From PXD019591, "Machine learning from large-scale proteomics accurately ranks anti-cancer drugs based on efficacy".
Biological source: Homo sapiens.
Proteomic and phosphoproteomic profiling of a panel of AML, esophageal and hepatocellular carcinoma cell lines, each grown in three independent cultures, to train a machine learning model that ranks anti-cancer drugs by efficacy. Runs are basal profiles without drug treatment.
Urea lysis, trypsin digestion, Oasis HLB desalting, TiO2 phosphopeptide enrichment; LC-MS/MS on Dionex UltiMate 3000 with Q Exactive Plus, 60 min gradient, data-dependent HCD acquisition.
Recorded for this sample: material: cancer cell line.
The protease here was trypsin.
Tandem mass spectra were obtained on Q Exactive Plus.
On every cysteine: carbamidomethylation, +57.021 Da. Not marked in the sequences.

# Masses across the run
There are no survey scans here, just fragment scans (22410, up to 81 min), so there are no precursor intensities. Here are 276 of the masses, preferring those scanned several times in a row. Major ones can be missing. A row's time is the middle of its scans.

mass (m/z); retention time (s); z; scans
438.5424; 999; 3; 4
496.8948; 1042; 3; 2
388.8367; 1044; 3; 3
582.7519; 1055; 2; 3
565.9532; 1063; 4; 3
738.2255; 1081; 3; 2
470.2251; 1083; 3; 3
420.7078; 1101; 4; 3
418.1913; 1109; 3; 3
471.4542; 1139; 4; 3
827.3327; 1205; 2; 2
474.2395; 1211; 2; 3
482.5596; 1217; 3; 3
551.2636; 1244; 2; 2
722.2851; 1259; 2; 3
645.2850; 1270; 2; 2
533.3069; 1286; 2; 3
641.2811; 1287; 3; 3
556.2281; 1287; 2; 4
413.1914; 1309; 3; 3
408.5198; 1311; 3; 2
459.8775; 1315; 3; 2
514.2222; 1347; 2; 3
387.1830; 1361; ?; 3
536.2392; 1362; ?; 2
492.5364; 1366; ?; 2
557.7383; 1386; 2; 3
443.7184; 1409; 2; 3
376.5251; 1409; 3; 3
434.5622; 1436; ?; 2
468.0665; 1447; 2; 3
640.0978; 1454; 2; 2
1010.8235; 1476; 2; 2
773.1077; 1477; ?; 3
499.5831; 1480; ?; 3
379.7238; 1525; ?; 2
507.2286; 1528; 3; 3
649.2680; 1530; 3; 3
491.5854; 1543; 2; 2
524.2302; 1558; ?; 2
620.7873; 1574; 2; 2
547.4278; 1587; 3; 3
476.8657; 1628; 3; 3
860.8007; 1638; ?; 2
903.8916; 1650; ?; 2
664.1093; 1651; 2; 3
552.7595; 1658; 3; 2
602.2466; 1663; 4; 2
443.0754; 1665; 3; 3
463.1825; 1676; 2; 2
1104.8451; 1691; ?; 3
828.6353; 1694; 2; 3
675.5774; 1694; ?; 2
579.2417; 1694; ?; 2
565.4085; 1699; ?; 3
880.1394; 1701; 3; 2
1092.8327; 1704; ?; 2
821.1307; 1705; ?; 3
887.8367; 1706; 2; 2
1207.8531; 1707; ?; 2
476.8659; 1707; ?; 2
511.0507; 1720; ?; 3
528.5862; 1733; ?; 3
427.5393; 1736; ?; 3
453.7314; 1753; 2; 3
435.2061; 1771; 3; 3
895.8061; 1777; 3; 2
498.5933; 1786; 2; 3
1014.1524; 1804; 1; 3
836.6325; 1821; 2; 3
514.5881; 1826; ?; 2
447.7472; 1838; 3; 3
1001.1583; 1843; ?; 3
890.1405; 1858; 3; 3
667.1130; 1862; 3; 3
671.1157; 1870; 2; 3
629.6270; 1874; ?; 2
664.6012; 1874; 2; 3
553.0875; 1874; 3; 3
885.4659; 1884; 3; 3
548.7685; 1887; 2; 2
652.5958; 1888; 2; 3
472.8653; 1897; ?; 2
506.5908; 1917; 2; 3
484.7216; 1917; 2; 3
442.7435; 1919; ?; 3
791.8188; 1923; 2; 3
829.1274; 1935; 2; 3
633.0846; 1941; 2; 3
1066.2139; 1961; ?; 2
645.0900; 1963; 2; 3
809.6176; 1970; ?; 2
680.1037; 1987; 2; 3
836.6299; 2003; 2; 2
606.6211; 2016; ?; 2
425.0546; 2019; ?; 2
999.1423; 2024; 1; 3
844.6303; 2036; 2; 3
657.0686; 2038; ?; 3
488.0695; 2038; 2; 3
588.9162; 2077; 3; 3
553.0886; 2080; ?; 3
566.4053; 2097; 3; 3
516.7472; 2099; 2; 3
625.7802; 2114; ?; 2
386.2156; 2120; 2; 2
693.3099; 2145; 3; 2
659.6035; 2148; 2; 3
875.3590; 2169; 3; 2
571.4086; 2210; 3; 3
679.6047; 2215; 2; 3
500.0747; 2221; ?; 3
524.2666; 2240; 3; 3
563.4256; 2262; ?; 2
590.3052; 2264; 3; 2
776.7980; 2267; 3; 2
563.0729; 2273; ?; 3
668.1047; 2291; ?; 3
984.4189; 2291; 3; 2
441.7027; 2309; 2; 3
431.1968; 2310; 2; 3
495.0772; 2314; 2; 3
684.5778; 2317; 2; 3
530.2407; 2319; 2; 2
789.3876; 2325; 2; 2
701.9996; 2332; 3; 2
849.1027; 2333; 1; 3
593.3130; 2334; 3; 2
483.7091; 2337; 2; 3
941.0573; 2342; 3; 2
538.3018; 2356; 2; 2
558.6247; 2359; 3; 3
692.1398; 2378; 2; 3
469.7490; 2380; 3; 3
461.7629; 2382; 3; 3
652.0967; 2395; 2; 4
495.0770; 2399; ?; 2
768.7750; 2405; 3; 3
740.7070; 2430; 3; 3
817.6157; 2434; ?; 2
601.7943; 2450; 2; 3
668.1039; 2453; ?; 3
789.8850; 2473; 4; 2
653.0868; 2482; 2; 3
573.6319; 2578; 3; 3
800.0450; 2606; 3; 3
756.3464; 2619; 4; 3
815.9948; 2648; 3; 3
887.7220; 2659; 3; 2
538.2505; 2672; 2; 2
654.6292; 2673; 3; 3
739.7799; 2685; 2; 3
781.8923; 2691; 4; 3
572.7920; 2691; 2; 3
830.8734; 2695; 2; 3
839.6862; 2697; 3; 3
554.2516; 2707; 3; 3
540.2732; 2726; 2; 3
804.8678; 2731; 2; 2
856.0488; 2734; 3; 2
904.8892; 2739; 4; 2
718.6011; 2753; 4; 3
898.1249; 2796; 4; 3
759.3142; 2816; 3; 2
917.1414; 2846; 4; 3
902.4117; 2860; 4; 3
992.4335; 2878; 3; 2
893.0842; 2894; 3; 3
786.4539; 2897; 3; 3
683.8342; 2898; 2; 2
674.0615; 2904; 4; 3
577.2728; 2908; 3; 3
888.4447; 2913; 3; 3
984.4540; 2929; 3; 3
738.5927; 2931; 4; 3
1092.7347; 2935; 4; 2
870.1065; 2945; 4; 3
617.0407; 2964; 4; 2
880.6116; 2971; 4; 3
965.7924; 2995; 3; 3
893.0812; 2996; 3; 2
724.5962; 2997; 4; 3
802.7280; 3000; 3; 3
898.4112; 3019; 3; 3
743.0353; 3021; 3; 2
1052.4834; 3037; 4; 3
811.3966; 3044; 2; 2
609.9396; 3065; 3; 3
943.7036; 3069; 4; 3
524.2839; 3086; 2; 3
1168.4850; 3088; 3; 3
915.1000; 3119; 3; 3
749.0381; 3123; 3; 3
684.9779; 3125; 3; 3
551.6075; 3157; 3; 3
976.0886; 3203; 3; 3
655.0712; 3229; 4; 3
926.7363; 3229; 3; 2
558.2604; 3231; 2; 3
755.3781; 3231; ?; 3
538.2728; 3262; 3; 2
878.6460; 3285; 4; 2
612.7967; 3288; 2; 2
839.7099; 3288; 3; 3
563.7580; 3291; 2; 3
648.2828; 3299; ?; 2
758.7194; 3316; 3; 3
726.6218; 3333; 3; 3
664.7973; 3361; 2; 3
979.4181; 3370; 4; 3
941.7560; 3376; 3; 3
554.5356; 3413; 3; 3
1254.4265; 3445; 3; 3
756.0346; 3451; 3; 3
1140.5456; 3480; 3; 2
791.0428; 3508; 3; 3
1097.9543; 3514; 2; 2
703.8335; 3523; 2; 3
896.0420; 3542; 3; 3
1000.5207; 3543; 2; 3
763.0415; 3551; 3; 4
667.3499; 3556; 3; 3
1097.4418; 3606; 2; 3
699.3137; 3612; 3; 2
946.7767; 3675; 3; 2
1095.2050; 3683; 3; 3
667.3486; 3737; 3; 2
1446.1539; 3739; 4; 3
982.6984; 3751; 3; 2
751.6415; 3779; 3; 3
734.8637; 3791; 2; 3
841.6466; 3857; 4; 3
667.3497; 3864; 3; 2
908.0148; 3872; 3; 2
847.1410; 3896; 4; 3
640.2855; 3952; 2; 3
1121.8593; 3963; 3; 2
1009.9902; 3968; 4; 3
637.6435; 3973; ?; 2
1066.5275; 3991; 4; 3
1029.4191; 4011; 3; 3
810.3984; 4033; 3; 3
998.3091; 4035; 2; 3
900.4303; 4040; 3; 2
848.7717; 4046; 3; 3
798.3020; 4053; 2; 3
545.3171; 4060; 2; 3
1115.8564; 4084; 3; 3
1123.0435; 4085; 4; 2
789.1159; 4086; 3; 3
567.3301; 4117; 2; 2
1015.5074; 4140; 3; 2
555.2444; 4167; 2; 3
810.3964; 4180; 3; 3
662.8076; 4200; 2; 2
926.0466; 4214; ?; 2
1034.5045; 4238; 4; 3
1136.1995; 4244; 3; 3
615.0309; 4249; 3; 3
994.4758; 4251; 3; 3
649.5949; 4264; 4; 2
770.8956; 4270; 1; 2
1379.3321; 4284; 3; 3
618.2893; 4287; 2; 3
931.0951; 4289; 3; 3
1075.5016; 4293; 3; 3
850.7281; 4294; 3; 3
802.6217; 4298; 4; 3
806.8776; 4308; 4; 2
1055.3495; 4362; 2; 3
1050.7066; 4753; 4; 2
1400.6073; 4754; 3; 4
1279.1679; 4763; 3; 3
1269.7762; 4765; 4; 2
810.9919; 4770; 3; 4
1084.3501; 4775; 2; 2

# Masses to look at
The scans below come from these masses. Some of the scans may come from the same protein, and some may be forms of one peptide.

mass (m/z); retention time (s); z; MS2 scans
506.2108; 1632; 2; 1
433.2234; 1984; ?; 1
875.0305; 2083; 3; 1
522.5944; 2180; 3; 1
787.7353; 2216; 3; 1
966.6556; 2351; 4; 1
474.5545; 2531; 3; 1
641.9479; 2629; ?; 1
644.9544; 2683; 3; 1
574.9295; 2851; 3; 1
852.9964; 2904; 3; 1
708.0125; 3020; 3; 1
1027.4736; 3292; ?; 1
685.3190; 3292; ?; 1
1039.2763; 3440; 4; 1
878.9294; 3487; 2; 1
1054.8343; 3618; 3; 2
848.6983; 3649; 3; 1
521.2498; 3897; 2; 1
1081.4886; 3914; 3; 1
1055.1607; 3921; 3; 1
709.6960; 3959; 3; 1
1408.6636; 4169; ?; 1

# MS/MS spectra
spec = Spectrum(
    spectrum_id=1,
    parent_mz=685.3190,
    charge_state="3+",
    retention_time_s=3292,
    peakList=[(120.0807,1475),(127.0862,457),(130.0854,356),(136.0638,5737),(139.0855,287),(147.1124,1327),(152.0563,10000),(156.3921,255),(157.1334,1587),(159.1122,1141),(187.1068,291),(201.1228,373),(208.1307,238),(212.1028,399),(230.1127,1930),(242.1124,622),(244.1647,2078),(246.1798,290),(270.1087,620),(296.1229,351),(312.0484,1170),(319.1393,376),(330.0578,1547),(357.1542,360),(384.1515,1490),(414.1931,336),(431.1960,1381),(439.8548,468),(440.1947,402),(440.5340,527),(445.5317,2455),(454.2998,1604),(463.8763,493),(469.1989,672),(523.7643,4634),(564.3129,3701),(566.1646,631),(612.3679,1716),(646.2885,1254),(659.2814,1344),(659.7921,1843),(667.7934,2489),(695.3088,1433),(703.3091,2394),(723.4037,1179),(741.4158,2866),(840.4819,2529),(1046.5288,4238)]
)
Putative peptide: AIGGEFS[Phospho]DTNAAVEGTPLPK
Assignment confidence: 60%
Lower-ranked matches: AIGGEFSDT[Phospho]NAAVEGTPLPK 30%
These differ only in where the modification sits.
Source protein: Transforming acidic coiled-coil-containing protein 1 (TACC1, O75410)
Peaks accounted for, taking the likeliest candidate:
- y1, 147.1124
- y2, 244.1647
- y4, 454.2998
- y6, 612.3679
- y7, 741.4158
- y8, 840.4819
- y1-NH3, 130.0854
- y7-H2O, 723.4037
- a2, 157.1334
- imm F, 120.0807

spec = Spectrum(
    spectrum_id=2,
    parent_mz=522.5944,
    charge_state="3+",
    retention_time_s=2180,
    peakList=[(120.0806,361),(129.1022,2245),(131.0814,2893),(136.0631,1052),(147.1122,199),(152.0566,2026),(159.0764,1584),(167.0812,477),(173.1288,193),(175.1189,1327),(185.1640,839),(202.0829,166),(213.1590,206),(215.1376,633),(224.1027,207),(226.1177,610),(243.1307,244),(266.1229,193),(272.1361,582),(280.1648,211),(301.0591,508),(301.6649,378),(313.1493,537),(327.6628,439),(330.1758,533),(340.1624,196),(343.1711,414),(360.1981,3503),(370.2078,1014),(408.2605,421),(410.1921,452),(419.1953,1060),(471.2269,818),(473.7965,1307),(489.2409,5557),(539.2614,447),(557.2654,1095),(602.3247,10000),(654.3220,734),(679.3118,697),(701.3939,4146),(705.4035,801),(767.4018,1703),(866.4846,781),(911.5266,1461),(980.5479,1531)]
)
Putative peptide: SASNKS[Phospho]PLVLEANR
Assignment confidence: 90%
Lower-ranked matches: SAS[Phospho]NKSPLVLEANR 10%
These differ only in where the modification sits.
Source protein: Ubiquitin carboxyl-terminal hydrolase BAP1 (BAP1, Q92560)
Peaks accounted for, taking the likeliest candidate:
- y1, 175.1189
- y3, 360.1981
- y4, 489.2409
- y5, 602.3247
- y5++, 301.6649
- y6, 701.3939
- y8, 911.5266
- b2, 159.0764
- y2-NH3, 272.1361
- y3-NH3, 343.1711
- y4-H2O, 471.2269
- y9-H3PO4, 980.5479
- b6-H3PO4, 557.2654
- b7-H3PO4, 654.3220
- b7-H3PO4++, 327.6628
- b8-H3PO4, 767.4018
- a2, 131.0814
- internal-LV-CO, 185.1640
- internal-SN, 202.0829
- internal-LV, 213.1590
- internal-SNK, 330.1758

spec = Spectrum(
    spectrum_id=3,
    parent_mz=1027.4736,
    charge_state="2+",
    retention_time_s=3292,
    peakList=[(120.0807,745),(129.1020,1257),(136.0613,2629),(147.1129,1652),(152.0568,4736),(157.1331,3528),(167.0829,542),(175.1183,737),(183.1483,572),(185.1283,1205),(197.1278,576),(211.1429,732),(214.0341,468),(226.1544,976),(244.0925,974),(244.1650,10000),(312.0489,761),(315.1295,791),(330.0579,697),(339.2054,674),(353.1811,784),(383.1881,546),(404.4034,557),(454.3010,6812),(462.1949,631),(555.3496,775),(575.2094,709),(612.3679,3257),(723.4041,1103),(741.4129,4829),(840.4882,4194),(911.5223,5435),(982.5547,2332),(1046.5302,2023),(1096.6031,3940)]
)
Putative peptide: AIGGEFS[Phospho]DTNAAVEGTPLPK
Assignment confidence: 95%
Source protein: Transforming acidic coiled-coil-containing protein 1 (TACC1, O75410)
Peaks accounted for:
- y1, 147.1129
- y2, 244.1650
- y4, 454.3010
- y5, 555.3496
- y6, 612.3679
- y7, 741.4129
- y8, 840.4882
- y9, 911.5223
- y10, 982.5547
- y11, 1096.6031
- b2, 185.1283
- y1-H2O, 129.1020
- y2-H2O, 226.1544
- y7-H2O, 723.4041
- a2, 157.1331
- internal-PL-CO, 183.1483
- internal-PL, 211.1429
- internal-GGE, 244.0925
- imm F, 120.0807

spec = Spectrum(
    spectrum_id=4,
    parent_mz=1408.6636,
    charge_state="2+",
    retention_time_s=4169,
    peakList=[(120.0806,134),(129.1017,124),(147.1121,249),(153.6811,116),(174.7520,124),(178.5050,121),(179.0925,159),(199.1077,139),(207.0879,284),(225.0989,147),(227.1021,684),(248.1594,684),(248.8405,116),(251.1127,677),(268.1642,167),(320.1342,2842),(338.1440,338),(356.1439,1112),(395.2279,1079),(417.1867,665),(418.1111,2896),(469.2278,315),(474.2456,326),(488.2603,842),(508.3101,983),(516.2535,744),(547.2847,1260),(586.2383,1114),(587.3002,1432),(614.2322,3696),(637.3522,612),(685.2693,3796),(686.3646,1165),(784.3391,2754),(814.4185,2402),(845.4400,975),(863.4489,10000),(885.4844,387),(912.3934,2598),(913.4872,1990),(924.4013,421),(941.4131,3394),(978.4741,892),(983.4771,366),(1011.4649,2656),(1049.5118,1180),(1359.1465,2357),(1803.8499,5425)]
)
Putative peptide: [Acetyl]-AHS[Phospho]PVQSGLPGMQNLKADPEELFTK
Assignment confidence: 98%
Source protein: a variant or close relative of Serine/threonine-protein kinase 26 (STK26, Q9P289)
Peaks accounted for:
- y1, 147.1121
- y2, 248.1594
- y3, 395.2279
- y4, 508.3101
- y5, 637.3522
- y7, 863.4489
- y8, 978.4741
- y9, 1049.5118
- b2, 251.1127
- b3, 418.1111
- b5, 614.2322
- y1-H2O, 129.1017
- y7-H2O, 845.4400
- b3-H3PO4, 320.1342
- b4-H3PO4, 417.1867
- b5-H3PO4, 516.2535
- a5, 586.2383
- internal-PE-CO, 199.1077
- internal-PE, 227.1021
- internal-GLP, 268.1642
- internal-PEE, 356.1439
- internal-PEEL, 469.2278
- imm F, 120.0806

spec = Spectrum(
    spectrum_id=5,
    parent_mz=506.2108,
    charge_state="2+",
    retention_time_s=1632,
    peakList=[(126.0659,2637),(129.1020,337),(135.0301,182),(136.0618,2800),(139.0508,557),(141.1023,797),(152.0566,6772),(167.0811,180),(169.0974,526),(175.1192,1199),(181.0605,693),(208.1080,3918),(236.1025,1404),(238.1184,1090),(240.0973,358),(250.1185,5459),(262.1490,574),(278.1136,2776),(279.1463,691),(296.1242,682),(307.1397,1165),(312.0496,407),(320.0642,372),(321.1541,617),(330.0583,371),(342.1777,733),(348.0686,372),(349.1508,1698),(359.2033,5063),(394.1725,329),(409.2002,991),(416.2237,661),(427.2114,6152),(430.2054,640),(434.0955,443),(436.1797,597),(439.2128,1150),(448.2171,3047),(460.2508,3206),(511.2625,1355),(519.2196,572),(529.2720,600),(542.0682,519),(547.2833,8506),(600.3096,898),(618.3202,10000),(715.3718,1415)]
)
Putative peptide: [Acetyl]-SS[Phospho]PASTPSR
Assignment confidence: 85%
Lower-ranked matches: [Acetyl]-S[Phospho]SPASTPSR 15%
These differ only in where the modification sits.
Source protein: DNA replication licensing factor MCM4 (MCM4, P33991)
Peaks accounted for, taking the likeliest candidate:
- y1, 175.1192
- y2, 262.1490
- y3, 359.2033
- y4, 460.2508
- y5, 547.2833
- y6, 618.3202
- y7, 715.3718
- y3-NH3, 342.1777
- y5-H2O, 529.2720
- y6-H2O, 600.3096
- b3-H3PO4, 296.1242

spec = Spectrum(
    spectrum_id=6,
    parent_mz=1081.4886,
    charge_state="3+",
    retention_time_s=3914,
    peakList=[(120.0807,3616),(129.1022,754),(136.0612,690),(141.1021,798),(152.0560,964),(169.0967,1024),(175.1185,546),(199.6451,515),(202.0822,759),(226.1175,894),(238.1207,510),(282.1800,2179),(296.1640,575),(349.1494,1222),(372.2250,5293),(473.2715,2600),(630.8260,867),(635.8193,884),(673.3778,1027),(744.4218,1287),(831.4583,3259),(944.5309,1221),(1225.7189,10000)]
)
Putative peptide: NSFSFSDEKLNS[Phospho]PTDST[Phospho]PALLSATVTPQK
Assignment confidence: 20%
Lower-ranked matches: NSFSFS[Phospho]DEKLNS[Phospho]PTDSTPALLSATVTPQK 15%; NSFSFSDEKLNS[Phospho]PTDS[Phospho]TPALLSATVTPQK 15%; NSFS[Phospho]FSDEKLNS[Phospho]PTDSTPALLSATVTPQK 10%
These differ only in where the modification sits.
Source protein: Regulator of cell cycle RGCC (RGCC, Q9H4X1), if the peptide is right
Peaks accounted for, taking the likeliest candidate:
- y3, 372.2250
- y4, 473.2715
- y6, 673.3778
- y7, 744.4218
- y8, 831.4583
- y9, 944.5309
- y12, 1225.7189
- b2, 202.0822
- b3, 349.1494
- y1-H2O, 129.1022
- internal-PA-CO, 141.1021
- internal-PA, 169.0967
- internal-PQ, 226.1175
- internal-PAL, 282.1800
- imm F, 120.0807

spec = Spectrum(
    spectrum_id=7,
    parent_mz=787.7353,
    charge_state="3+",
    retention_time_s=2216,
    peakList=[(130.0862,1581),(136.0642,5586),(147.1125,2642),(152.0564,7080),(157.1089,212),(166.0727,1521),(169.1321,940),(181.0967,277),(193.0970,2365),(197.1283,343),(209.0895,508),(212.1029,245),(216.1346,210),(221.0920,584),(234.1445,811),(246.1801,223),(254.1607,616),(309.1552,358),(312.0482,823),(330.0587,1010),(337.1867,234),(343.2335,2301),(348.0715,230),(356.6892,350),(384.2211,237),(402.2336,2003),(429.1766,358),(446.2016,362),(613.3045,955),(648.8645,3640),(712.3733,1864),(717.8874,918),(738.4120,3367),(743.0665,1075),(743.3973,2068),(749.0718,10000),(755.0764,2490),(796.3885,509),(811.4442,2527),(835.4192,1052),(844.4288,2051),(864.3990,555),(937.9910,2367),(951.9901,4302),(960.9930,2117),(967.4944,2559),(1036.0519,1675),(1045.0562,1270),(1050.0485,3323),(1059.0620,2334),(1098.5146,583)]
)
Putative peptide: RPTSNGVVSS[Phospho]PNSTSRPTLPVK
Assignment confidence: 70%
Lower-ranked matches: RPTSNGVVS[Phospho]SPNSTSRPTLPVK 20%
These differ only in where the modification sits.
Source protein: SUZ RNA-binding domain-containing (SZRD1, Q7Z422)
Peaks accounted for, taking the likeliest candidate:
- y1, 147.1125
- y2, 246.1801
- y3, 343.2335
- y12++, 648.8645
- b2, 254.1607
- b6, 613.3045
- b7, 712.3733
- b7++, 356.6892
- b8, 811.4442
- y1-NH3, 130.0862
- b10-H3PO4, 967.4944
- b19-H3PO4++, 960.9930
- b21-H3PO4++, 1059.0620
- p-H3PO4+++, 755.0764

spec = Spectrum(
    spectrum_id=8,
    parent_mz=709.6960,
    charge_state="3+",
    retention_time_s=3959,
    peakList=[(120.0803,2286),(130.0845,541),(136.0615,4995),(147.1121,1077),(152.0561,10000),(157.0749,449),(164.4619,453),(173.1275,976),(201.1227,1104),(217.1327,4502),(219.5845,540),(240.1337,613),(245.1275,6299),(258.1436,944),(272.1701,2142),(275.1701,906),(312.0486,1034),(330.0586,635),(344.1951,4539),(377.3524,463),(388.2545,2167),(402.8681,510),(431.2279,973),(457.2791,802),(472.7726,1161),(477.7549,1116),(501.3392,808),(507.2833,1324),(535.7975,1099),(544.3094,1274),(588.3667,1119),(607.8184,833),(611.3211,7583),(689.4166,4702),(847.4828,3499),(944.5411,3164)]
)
Putative peptide: LSPFVLSAGSGS[Phospho]PSATSILQK
Assignment confidence: 90%
Source protein: Synergin gamma (SYNRG, Q9UMZ2)
Peaks accounted for:
- y1, 147.1121
- y2, 275.1701
- y3, 388.2545
- y4, 501.3392
- y5, 588.3667
- y6, 689.4166
- y8, 847.4828
- y9, 944.5411
- y9++, 472.7726
- b2, 201.1227
- b5, 544.3094
- y1-NH3, 130.0845
- y2-NH3, 258.1436
- y10-H3PO4++, 507.2833
- y11-H3PO4++, 535.7975
- y13-H3PO4++, 607.8184
- a2, 173.1275
- internal-PFV, 344.1951
- internal-SPFV, 431.2279
- internal-PFVL, 457.2791
- imm F, 120.0803

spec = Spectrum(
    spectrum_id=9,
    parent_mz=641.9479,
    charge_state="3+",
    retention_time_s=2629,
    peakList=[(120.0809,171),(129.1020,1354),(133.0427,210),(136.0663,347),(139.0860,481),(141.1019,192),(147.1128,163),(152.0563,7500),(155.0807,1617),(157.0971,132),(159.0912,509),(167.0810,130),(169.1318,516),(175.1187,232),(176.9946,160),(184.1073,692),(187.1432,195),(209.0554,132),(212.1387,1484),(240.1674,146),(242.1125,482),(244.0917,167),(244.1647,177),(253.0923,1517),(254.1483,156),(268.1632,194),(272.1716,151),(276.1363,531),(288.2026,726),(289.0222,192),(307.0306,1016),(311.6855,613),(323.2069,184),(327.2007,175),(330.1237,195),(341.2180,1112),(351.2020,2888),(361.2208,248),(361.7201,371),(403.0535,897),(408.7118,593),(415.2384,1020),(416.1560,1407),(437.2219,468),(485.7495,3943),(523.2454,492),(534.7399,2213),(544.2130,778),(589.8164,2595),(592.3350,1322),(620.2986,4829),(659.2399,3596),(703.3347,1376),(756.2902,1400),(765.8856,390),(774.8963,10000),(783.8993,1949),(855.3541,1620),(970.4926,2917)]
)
Putative peptide: DHYQDPVPGIT[Phospho]PSSSSR isolated at M+1
Assignment confidence: 90%
Source protein: Transcription elongation factor SPT6 (SUPT6H, Q7KZ85)
Peaks accounted for:
- y1, 175.1187
- y5, 523.2454
- y6, 620.2986
- y10++, 534.7399
- b2, 253.0923
- b3, 416.1560
- b4, 544.2130
- b5, 659.2399
- b5++, 330.1237
- b6, 756.2902
- b7, 855.3541
- y7-H3PO4, 703.3347
- y8-H3PO4++, 408.7118
- y9-H3PO4++, 437.2219
- y10-H3PO4, 970.4926
- y10-H3PO4++, 485.7495
- internal-VPG, 254.1483
- internal-PGI, 268.1632
- internal-PVPG, 351.2020

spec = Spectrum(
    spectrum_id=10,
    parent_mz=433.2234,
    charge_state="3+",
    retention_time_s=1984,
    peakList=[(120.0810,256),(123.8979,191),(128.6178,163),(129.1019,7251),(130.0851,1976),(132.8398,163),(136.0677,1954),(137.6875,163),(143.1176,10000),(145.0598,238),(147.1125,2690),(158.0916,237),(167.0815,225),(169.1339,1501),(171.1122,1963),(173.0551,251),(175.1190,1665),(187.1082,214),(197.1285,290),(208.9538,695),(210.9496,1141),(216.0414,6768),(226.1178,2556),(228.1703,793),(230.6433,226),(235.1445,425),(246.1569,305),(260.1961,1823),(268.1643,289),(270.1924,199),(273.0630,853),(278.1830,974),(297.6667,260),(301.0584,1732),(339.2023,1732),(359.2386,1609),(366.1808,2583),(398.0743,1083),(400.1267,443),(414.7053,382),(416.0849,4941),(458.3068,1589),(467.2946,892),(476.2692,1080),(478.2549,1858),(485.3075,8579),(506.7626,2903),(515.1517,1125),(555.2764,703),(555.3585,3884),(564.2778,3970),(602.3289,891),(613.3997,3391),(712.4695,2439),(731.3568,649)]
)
Putative peptide: AVDGY[Phospho]VKPQIK
Assignment confidence: 99%
Source protein: Signal transducer and activator of transcription 5A (STAT5A, P42229) (or a close relative)
Peaks accounted for:
- y1, 147.1125
- y2, 260.1961
- y4, 485.3075
- y5, 613.3997
- y6, 712.4695
- y7++, 478.2549
- y8++, 506.7626
- y9++, 564.2778
- b2, 171.1122
- y1-H2O, 129.1019
- y1-NH3, 130.0851
- y4-H2O, 467.2946
- y9-H2O++, 555.2764
- a2, 143.1176
- internal-DG-CO, 145.0598
- internal-DG, 173.0551
- internal-PQ, 226.1178
- internal-VK, 228.1703
- internal-GY[Phospho]-CO, 273.0630
- internal-GY[Phospho], 301.0584
- internal-PQI, 339.2023
- internal-GY[Phospho]V, 400.1267
- internal-DGY[Phospho], 416.0849
- internal-VDGY[Phospho], 515.1517
- imm Y(ph), 216.0414

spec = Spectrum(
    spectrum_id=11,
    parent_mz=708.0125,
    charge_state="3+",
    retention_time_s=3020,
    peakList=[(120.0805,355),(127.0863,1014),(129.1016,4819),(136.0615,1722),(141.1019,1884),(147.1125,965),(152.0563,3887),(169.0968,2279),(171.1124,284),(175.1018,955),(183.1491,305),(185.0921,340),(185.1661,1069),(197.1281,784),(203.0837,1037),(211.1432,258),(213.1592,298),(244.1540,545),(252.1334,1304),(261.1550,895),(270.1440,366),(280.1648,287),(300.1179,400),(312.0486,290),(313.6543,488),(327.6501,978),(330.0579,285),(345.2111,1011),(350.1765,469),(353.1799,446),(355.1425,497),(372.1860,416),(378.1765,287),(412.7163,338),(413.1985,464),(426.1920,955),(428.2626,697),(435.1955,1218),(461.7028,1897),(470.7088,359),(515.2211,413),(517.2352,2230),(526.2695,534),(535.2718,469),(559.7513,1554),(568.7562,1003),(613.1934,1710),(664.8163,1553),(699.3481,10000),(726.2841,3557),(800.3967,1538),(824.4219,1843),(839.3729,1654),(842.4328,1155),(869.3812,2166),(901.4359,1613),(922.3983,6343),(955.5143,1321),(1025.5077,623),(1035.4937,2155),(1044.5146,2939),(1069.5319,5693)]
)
Putative peptide: RSS[Phospho]SDLITLPATTPPCPTK
Assignment confidence: 35%
Lower-ranked matches: RS[Phospho]SSDLITLPATTPPCPTK 30%; RSSS[Phospho]DLITLPATTPPCPTK 30%
These differ only in where the modification sits.
Source protein: SH3 and PX domain-containing protein 2A (SH3PXD2A, Q5TCZ1)
Peaks accounted for, taking the likeliest candidate:
- y1, 147.1125
- y3, 345.2111
- y6, 699.3481
- y6++, 350.1765
- y7, 800.3967
- y8, 901.4359
- y10, 1069.5319
- y10++, 535.2718
- b5, 613.1934
- b6, 726.2841
- b7, 839.3729
- b8++, 470.7088
- y1-H2O, 129.1016
- y10-H2O++, 526.2695
- b5-H3PO4, 515.2211
- b8-H3PO4, 842.4328
- b8-H2O, 922.3983
- b8-H2O++, 461.7028
- b9-H3PO4, 955.5143
- b9-H2O, 1035.4937
- internal-PA-CO, 141.1019
- internal-PA, 169.0968
- internal-LP-CO, 183.1491
- internal-LP, 211.1432
- internal-PAT-H2O, 252.1334
- internal-PAT, 270.1440
- internal-PPC, 355.1425

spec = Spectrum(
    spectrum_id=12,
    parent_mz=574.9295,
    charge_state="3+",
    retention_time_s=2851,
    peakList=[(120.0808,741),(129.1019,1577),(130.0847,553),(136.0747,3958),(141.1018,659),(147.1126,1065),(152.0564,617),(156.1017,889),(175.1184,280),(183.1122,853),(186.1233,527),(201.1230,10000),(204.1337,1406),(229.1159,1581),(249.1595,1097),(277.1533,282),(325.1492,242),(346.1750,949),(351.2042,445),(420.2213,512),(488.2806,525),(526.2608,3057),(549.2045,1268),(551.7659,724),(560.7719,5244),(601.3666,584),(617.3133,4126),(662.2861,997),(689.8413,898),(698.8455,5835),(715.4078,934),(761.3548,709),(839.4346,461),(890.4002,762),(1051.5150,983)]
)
Putative peptide: DIYLS[Phospho]PDRTGSSFGK
Assignment confidence: 99%
Source protein: U2 small nuclear ribonucleoprotein auxiliary factor 35 kDa subunit-related protein 2 (ZRSR2, Q15696)
Peaks accounted for:
- y1, 147.1126
- y2, 204.1337
- y3, 351.2042
- y8, 839.4346
- y8++, 420.2213
- y10, 1051.5150
- y10++, 526.2608
- b2, 229.1159
- y1-H2O, 129.1019
- y1-NH3, 130.0847
- y2-H2O, 186.1233
- y11-H3PO4++, 560.7719
- y12-H3PO4++, 617.3133
- y13-H3PO4++, 698.8455
- a2, 201.1230
- internal-IY-CO, 249.1595
- internal-IY, 277.1533
- imm F, 120.0808
- imm Y, 136.0747

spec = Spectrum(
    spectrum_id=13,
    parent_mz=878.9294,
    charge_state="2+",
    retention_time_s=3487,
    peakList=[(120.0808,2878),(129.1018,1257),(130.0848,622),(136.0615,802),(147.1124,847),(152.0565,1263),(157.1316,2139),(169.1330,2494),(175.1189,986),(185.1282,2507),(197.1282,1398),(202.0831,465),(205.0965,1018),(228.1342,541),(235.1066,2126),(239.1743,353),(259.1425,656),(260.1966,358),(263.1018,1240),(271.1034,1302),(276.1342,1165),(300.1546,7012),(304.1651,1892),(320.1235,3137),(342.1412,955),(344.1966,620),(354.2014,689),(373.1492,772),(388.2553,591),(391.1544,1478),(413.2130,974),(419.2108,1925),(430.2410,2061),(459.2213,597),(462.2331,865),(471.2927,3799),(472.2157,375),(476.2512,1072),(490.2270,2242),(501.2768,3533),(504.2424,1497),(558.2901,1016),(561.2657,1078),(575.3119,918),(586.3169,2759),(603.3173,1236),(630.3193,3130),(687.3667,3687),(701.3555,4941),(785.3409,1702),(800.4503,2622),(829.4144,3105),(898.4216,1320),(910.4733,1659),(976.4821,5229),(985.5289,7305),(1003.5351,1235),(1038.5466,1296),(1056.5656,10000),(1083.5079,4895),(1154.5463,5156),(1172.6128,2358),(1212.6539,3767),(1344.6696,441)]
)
Putative peptide: LADFGVAGQLTDT[Phospho]QIK
Assignment confidence: 99%
Source protein: Serine/threonine-protein kinase 26 (STK26, Q9P289) (or a close relative)
Peaks accounted for:
- y1, 147.1124
- y2, 260.1966
- y3, 388.2553
- y6, 785.3409
- y7, 898.4216
- y9, 1083.5079
- y10, 1154.5463
- b2, 185.1282
- b3, 300.1546
- b5, 504.2424
- b6, 603.3173
- y1-H2O, 129.1018
- y1-NH3, 130.0848
- y4-H3PO4, 471.2927
- y5-H3PO4, 586.3169
- y6-H3PO4, 687.3667
- y7-H3PO4, 800.4503
- y9-H3PO4, 985.5289
- y10-H3PO4, 1056.5656
- y12-H3PO4, 1212.6539
- a2, 157.1316
- a5, 476.2512
- internal-FG, 205.0965
- internal-GVA, 228.1342
- internal-DF-CO, 235.1066
- internal-DF, 263.1018
- internal-FGV, 304.1651
- internal-DFG, 320.1235
- imm F, 120.0808

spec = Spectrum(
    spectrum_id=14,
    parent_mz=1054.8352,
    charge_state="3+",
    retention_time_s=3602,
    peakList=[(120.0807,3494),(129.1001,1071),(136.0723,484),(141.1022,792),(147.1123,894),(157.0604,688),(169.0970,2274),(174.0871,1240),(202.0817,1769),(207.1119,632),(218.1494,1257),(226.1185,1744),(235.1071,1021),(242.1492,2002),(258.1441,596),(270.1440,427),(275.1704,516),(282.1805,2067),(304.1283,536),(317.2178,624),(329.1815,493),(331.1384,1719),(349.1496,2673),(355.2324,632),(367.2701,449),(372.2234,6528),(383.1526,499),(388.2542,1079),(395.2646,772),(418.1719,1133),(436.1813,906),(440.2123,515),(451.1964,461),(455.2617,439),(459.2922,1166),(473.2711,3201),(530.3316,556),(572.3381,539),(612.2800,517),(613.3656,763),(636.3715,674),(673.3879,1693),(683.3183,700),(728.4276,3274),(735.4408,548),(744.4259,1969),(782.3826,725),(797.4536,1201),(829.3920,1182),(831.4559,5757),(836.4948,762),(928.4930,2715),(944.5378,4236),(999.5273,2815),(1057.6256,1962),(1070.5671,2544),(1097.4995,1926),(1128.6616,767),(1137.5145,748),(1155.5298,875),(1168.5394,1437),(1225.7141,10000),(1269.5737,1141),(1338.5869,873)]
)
Putative peptide: NSFSFSDEKLNS[Phospho]PTDSTPALLSATVTPQK
Assignment confidence: 70%
Lower-ranked matches: NSFSFSDEKLNSPTDST[Phospho]PALLSATVTPQK 10%; NSFSFSDEKLNSPTDS[Phospho]TPALLSATVTPQK 10%; NSFSFSDEKLNSPT[Phospho]DSTPALLSATVTPQK 5%
These differ only in where the modification sits.
Source protein: Regulator of cell cycle RGCC (RGCC, Q9H4X1)
Peaks accounted for, taking the likeliest candidate:
- y1, 147.1123
- y2, 275.1704
- y3, 372.2234
- y4, 473.2711
- y5, 572.3381
- y6, 673.3879
- y7, 744.4259
- y8, 831.4559
- y9, 944.5378
- y10, 1057.6256
- y11, 1128.6616
- y12, 1225.7141
- y12++, 613.3656
- b2, 202.0817
- b3, 349.1496
- b4, 436.1813
- b10, 1155.5298
- b11, 1269.5737
- y2-NH3, 258.1441
- y4-H2O, 455.2617
- b3-H2O, 331.1384
- b4-H2O, 418.1719
- b10-H2O, 1137.5145
- b12-H3PO4, 1338.5869
- a2, 174.0871
- internal-PA-CO, 141.1022
- internal-PA, 169.0970
- internal-SF-CO, 207.1119
- internal-PQ, 226.1185
- internal-SF, 235.1071
- internal-TPA, 270.1440
- internal-PAL, 282.1805
- internal-PALL, 395.2646
- imm F, 120.0807

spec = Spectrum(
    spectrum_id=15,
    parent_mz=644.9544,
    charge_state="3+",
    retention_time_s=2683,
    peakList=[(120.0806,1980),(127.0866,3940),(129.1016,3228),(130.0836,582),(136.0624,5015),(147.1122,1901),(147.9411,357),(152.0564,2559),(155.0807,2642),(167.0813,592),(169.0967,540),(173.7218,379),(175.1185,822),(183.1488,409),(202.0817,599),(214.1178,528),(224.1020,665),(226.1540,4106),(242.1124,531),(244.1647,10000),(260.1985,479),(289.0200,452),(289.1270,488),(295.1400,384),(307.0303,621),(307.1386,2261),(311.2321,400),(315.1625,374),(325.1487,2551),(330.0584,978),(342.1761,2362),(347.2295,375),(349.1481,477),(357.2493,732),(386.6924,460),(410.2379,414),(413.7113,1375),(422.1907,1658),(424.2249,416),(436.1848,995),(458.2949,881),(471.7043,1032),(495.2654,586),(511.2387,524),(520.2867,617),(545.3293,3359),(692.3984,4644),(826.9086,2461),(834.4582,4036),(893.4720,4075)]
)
Putative peptide: GPST[Phospho]PKS[Phospho]PGASNFSTLPK
Assignment confidence: 85%
Lower-ranked matches: GPS[Phospho]TPKS[Phospho]PGASNFSTLPK 15%
These differ only in where the modification sits.
Source protein: Ubiquitin carboxyl-terminal hydrolase 15 (USP15, Q9Y4E8)
Peaks accounted for, taking the likeliest candidate:
- y1, 147.1122
- y2, 244.1647
- y3, 357.2493
- y4, 458.2949
- y5, 545.3293
- y6, 692.3984
- y8, 893.4720
- b2, 155.0807
- b3, 242.1124
- y1-H2O, 129.1016
- y2-H2O, 226.1540
- b3-H2O, 224.1020
- b4-H3PO4, 325.1487
- b9-H3PO4++, 436.1848
- b10-H3PO4++, 471.7043
- a2, 127.0866
- a3, 214.1178
- internal-SN, 202.0817
- internal-SNF, 349.1481
- imm F, 120.0806

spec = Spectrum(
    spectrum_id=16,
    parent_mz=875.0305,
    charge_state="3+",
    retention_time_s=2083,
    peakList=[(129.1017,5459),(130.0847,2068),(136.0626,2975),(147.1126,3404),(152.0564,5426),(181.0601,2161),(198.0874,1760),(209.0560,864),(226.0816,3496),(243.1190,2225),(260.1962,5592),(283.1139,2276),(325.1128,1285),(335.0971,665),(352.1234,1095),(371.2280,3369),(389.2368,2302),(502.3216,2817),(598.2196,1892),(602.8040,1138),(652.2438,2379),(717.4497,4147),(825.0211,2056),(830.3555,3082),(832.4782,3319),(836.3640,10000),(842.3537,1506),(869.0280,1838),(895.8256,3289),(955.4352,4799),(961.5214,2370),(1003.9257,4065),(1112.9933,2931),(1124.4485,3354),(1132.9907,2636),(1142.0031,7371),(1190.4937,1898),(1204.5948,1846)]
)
Putative peptide: QNGSNDS[Phospho]DRYSDNEEDSKIELK
Assignment confidence: 50%
Lower-ranked matches: QNGSNDSDRYS[Phospho]DNEEDSKIELK 40%
These differ only in where the modification sits.
Source protein: Lamina-associated polypeptide 2, isoforms beta/gamma (TMPO, P42167)
Peaks accounted for, taking the likeliest candidate:
- y1, 147.1126
- y2, 260.1962
- y3, 389.2368
- y4, 502.3216
- y6, 717.4497
- y7, 832.4782
- y8, 961.5214
- y10, 1204.5948
- y10++, 602.8040
- y1-H2O, 129.1017
- y1-NH3, 130.0847
- y3-H2O, 371.2280
- y16-H3PO4++, 955.4352
- y20-H3PO4++, 1142.0031
- b2-NH3, 226.0816
- b6-H2O, 598.2196
- p-H2O+++, 869.0280

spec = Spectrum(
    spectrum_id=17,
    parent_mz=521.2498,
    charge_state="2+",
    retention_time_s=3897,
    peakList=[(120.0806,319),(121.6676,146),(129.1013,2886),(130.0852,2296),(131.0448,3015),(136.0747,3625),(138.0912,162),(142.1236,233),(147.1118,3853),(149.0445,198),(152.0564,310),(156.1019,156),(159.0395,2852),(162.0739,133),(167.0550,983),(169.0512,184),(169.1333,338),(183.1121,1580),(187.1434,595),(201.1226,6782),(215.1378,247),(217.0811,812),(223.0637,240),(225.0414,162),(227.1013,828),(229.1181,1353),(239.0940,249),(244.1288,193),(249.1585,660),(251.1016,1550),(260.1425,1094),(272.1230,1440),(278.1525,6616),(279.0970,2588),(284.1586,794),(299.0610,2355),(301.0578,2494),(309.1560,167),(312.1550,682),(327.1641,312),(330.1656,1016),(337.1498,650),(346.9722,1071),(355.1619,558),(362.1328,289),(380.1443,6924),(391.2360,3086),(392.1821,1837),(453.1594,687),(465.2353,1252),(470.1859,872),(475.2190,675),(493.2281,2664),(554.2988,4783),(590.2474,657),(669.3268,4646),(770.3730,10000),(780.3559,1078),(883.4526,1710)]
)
Putative peptide: no peptide assigned

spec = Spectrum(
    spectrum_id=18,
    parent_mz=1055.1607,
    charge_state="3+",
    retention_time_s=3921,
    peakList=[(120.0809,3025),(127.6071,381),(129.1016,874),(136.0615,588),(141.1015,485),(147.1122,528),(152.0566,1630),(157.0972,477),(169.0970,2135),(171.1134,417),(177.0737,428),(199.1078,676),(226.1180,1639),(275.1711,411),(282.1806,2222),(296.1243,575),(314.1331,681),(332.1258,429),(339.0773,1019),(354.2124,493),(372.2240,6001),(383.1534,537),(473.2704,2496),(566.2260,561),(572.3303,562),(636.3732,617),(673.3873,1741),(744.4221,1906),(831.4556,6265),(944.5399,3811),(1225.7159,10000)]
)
Putative peptide: N[Deamidated]S[Phospho]FSFSDEKLNSPTDSTPALLSATVTPQK
Assignment confidence: 80%
Lower-ranked matches: NS[Phospho]FSFSDEKLN[Deamidated]SPTDSTPALLSATVTPQK 10%
Source protein: Regulator of cell cycle RGCC (RGCC, Q9H4X1)
Peaks accounted for, taking the likeliest candidate:
- y1, 147.1122
- y2, 275.1711
- y3, 372.2240
- y4, 473.2704
- y6, 673.3873
- y7, 744.4221
- y8, 831.4556
- y9, 944.5399
- y12, 1225.7159
- y1-H2O, 129.1016
- y3-H2O, 354.2124
- b3-H3PO4, 332.1258
- b5-H3PO4, 566.2260
- internal-PA-CO, 141.1015
- internal-PA, 169.0970
- internal-PT-CO, 171.1134
- internal-PT, 199.1078
- internal-PQ, 226.1180
- internal-PAL, 282.1806
- internal-PTD-H2O, 296.1243
- internal-PTD, 314.1331
- imm F, 120.0809

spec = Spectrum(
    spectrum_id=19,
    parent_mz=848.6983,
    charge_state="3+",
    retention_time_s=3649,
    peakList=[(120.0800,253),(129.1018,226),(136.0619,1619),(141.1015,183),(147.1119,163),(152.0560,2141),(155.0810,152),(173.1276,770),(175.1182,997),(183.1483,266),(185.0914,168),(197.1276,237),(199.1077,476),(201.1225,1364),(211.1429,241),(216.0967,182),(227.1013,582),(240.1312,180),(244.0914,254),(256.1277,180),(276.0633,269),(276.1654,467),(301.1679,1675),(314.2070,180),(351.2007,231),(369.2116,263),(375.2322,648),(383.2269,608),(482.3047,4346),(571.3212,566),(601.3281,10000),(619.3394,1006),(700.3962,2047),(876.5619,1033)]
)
Putative peptide: SLLS[Phospho]VSSGMEGDNEDNEVPEVTR
Assignment confidence: 50%
Lower-ranked matches: SLLSVSS[Phospho]GMEGDNEDNEVPEVTR 20%; SLLSVS[Phospho]SGMEGDNEDNEVPEVTR 20%
These differ only in where the modification sits.
Source protein: Phosphoinositide 3-kinase adapter protein 1 (PIK3AP1, Q6ZUJ8)
Peaks accounted for, taking the likeliest candidate:
- y1, 175.1182
- y2, 276.1654
- y3, 375.2322
- y5, 601.3281
- y5++, 301.1679
- y6, 700.3962
- b2, 201.1225
- b3, 314.2070
- b4-H3PO4, 383.2269
- a2, 173.1276
- internal-VP, 197.1276
- internal-PE-CO, 199.1077
- internal-NE-CO, 216.0967
- internal-PE, 227.1013
- internal-NE, 244.0914

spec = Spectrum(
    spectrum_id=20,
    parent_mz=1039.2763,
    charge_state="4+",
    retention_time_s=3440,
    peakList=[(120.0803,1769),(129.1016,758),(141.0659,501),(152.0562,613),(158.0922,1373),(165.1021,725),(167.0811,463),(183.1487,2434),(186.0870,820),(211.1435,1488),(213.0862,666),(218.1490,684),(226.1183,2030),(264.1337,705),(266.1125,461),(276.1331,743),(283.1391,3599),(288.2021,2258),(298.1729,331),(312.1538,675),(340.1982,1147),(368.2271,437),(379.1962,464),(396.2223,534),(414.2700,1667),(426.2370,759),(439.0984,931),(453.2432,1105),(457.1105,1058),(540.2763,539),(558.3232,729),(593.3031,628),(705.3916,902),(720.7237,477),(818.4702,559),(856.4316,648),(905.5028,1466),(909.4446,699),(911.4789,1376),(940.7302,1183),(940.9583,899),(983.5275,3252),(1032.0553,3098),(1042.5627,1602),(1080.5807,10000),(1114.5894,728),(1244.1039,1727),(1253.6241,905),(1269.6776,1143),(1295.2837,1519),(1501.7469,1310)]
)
Putative peptide: NAPLPSLQNGPNT[Phospho]PNKPSSPPPPQQFVVQHSLFGSPVAK
Assignment confidence: 30%
Lower-ranked matches: NAPLPS[Phospho]LQNGPNTPNKPSSPPPPQQFVVQHSLFGSPVAK 30%; NAPLPSLQNGPNTPNKPSS[Phospho]PPPPQQFVVQHSLFGSPVAK 25%; NAPLPSLQNGPNTPNKPS[Phospho]SPPPPQQFVVQHSLFGSPVAK 5%
These differ only in where the modification sits.
Source protein: Myocardin-related transcription factor B (MRTFB, Q9ULH7)
Peaks accounted for, taking the likeliest candidate:
- y2, 218.1490
- y4, 414.2700
- y6, 558.3232
- y7, 705.3916
- y8, 818.4702
- y9, 905.5028
- y10, 1042.5627
- y18++, 983.5275
- y19++, 1032.0553
- y20++, 1080.5807
- y20+++, 720.7237
- y35+++, 1253.6241
- b2, 186.0870
- b3, 283.1391
- b4, 396.2223
- y1-H2O, 129.1016
- b3-NH3, 266.1125
- b4-NH3, 379.1962
- a2, 158.0922
- a4, 368.2271
- internal-PL-CO, 183.1487
- internal-PL, 211.1435
- internal-PQ, 226.1183
- internal-QF, 276.1331
- internal-LPS, 298.1729
- internal-PNK, 340.1982
- internal-PSLQN, 540.2763
- imm F, 120.0803

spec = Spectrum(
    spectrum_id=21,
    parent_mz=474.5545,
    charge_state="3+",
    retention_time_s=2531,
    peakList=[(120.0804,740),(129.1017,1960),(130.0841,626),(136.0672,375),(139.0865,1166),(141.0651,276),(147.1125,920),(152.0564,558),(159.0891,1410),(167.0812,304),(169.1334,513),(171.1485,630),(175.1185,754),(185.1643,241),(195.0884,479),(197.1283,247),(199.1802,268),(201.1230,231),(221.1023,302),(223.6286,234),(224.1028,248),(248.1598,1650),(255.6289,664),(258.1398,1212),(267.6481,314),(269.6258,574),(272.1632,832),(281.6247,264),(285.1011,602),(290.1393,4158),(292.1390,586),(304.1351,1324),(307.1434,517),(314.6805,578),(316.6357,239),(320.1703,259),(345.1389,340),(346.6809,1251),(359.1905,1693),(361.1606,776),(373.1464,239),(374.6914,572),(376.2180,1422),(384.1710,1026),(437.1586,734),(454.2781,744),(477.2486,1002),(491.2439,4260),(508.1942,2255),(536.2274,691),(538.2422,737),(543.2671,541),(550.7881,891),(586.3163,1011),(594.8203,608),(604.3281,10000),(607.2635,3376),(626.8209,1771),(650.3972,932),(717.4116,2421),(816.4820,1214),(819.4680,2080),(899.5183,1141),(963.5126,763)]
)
Putative peptide: S[Phospho]PGHM[Oxidation]VILDQTK
Assignment confidence: 99%
Source protein: SAFB-like transcription modulator (SLTM, Q9NWH9)
Peaks accounted for:
- y1, 147.1125
- y2, 248.1598
- y3, 376.2180
- y4, 491.2439
- y5, 604.3281
- y6, 717.4116
- y7, 816.4820
- y8, 963.5126
- y9++, 550.7881
- y1-H2O, 129.1017
- y1-NH3, 130.0841
- y3-NH3, 359.1905
- y5-H2O, 586.3163
- y8-CH4SO, 899.5183
- b2-H3PO4, 167.0812
- b3-H3PO4, 224.1028
- b4-H3PO4, 361.1606
- b5-H3PO4, 508.1942
- b6-H3PO4, 607.2635
- b6-H3PO4++, 304.1351
- internal-GH, 195.0884
- internal-HM[Oxidation], 285.1011
- internal-PGH, 292.1390
- internal-DQT, 345.1389
- internal-HM[Oxidation]V, 384.1710
- internal-PGHM[Oxidation]V, 538.2422

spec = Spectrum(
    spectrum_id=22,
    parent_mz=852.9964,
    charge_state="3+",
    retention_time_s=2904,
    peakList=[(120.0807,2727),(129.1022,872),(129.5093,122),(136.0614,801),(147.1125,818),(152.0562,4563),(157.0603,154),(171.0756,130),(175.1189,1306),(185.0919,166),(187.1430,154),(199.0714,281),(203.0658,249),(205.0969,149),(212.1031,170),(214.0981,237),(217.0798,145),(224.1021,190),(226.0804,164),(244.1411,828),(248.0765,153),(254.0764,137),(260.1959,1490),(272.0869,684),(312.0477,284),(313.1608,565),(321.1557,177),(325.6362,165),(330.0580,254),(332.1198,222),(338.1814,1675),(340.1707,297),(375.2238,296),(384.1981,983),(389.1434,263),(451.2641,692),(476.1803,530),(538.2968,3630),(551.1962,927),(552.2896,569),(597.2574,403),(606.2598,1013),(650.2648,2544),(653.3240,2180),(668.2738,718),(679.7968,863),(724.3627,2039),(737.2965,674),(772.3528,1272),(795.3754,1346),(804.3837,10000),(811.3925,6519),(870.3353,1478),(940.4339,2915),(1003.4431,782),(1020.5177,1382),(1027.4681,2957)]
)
Putative peptide: RSS[Phospho]ASVSDSSGFS[Phospho]DSESADSLYR
Assignment confidence: 75%
Lower-ranked matches: RS[Phospho]SASVSDSSGFS[Phospho]DSESADSLYR 25%
These differ only in where the modification sits.
Source protein: Regulator of cell cycle RGCC (RGCC, Q9H4X1)
Peaks accounted for, taking the likeliest candidate:
- y1, 175.1189
- y2, 338.1814
- y3, 451.2641
- y4, 538.2968
- y5, 653.3240
- y6, 724.3627
- y7, 811.3925
- y8, 940.4339
- y9, 1027.4681
- b2, 244.1411
- b6, 668.2738
- b8, 870.3353
- y2-NH3, 321.1557
- y11-H3PO4++, 606.2598
- y12-H3PO4++, 679.7968
- b3-H3PO4, 313.1608
- b4-H3PO4, 384.1981
- b5-H2O, 551.1962
- b6-H2O, 650.2648
- b6-H2O++, 325.6362
- b7-H2O, 737.2965
- b8-H3PO4, 772.3528
- b11-H3PO4, 1003.4431
- internal-SE-H2O, 199.0714
- internal-SD, 203.0658
- internal-GF, 205.0969
- internal-SE, 217.0798
- imm F, 120.0807

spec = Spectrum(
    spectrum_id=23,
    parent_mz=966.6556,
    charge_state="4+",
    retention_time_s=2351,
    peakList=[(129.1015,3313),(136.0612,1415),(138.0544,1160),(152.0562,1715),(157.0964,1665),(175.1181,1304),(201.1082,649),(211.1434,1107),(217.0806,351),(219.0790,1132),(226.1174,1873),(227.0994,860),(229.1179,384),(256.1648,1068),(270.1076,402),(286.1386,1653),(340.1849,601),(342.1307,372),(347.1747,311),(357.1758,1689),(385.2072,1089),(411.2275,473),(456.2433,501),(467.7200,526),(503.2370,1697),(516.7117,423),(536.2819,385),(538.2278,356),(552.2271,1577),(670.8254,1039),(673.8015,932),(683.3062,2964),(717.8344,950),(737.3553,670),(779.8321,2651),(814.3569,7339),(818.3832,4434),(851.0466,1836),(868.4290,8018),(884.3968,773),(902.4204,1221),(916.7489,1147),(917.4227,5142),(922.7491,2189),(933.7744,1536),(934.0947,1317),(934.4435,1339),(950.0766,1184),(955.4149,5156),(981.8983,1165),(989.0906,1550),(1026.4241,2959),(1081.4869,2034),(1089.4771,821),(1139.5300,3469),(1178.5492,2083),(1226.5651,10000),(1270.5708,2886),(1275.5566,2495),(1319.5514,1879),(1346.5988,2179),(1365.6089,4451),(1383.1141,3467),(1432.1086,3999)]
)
Putative peptide: VGVEASEETPQTSSSSARPGT[Phospho]PS[Phospho]DHQSQEASQFER
Assignment confidence: 55%
Source protein: GRB10-interacting GYF protein 2 (GIGYF2, Q6Y7W6), if the peptide is right
Peaks accounted for:
- y1, 175.1181
- y3++, 226.1174
- y6, 737.3553
- y9, 1081.4869
- y11, 1346.5988
- y11++, 673.8015
- b2, 157.0964
- b3, 256.1648
- b4, 385.2072
- b5, 456.2433
- y14-H3PO4++, 814.3569
- y17-H3PO4++, 981.8983
- b9-H2O, 884.3968
- a2, 129.1015
- internal-GVE, 286.1386
- internal-GVEA, 357.1758

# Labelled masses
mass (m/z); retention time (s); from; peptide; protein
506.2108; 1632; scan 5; [Acetyl]-SS[Phospho]PASTPSR (site uncertain); MCM4
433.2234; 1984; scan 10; AVDGY[Phospho]VKPQIK; STAT5A (or a close relative)
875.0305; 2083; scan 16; QNGSNDS[Phospho]DRYSDNEEDSKIELK (site uncertain); TMPO
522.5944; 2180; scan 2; SASNKS[Phospho]PLVLEANR (site uncertain); BAP1
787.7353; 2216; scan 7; RPTSNGVVSS[Phospho]PNSTSRPTLPVK (site uncertain); SZRD1
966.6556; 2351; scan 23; VGVEASEETPQTSSSSARPGT[Phospho]PS[Phospho]DHQSQEASQFER (uncertain); GIGYF2, if the peptide is right
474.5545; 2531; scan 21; S[Phospho]PGHM[Oxidation]VILDQTK; SLTM
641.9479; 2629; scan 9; DHYQDPVPGIT[Phospho]PSSSSR isolated at M+1; SUPT6H
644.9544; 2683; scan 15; GPST[Phospho]PKS[Phospho]PGASNFSTLPK (site uncertain); USP15
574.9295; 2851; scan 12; DIYLS[Phospho]PDRTGSSFGK; ZRSR2
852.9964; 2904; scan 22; RSS[Phospho]ASVSDSSGFS[Phospho]DSESADSLYR (site uncertain); RGCC
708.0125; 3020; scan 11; RSS[Phospho]SDLITLPATTPPCPTK (site uncertain); SH3PXD2A
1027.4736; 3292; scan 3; AIGGEFS[Phospho]DTNAAVEGTPLPK; TACC1
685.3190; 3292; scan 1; AIGGEFS[Phospho]DTNAAVEGTPLPK (site uncertain); TACC1
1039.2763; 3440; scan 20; NAPLPSLQNGPNT[Phospho]PNKPSSPPPPQQFVVQHSLFGSPVAK (site uncertain); MRTFB
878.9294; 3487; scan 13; LADFGVAGQLTDT[Phospho]QIK; STK26 (or a close relative)
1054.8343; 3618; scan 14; NSFSFSDEKLNS[Phospho]PTDSTPALLSATVTPQK (site uncertain); RGCC
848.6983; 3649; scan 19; SLLS[Phospho]VSSGMEGDNEDNEVPEVTR (site uncertain); PIK3AP1
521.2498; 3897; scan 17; unknown; -
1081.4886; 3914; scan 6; NSFSFSDEKLNS[Phospho]PTDST[Phospho]PALLSATVTPQK (only a guess); RGCC, if the peptide is right
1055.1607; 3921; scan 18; N[Deamidated]S[Phospho]FSFSDEKLNSPTDSTPALLSATVTPQK (uncertain); RGCC
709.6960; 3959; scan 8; LSPFVLSAGSGS[Phospho]PSATSILQK; SYNRG
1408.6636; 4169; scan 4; [Acetyl]-AHS[Phospho]PVQSGLPGMQNLKADPEELFTK; a variant or close relative of STK26

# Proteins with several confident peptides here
- Scans 4 and 13: 2 peptides of Serine/threonine-protein kinase 26 (STK26, Q9P289) or of its close relatives.
- Scans 14, 18 and 22: 2 peptides of Regulator of cell cycle RGCC (RGCC, Q9H4X1). These scans cover residues 63-114 of its 137 residues. Scan 6 may belong here too.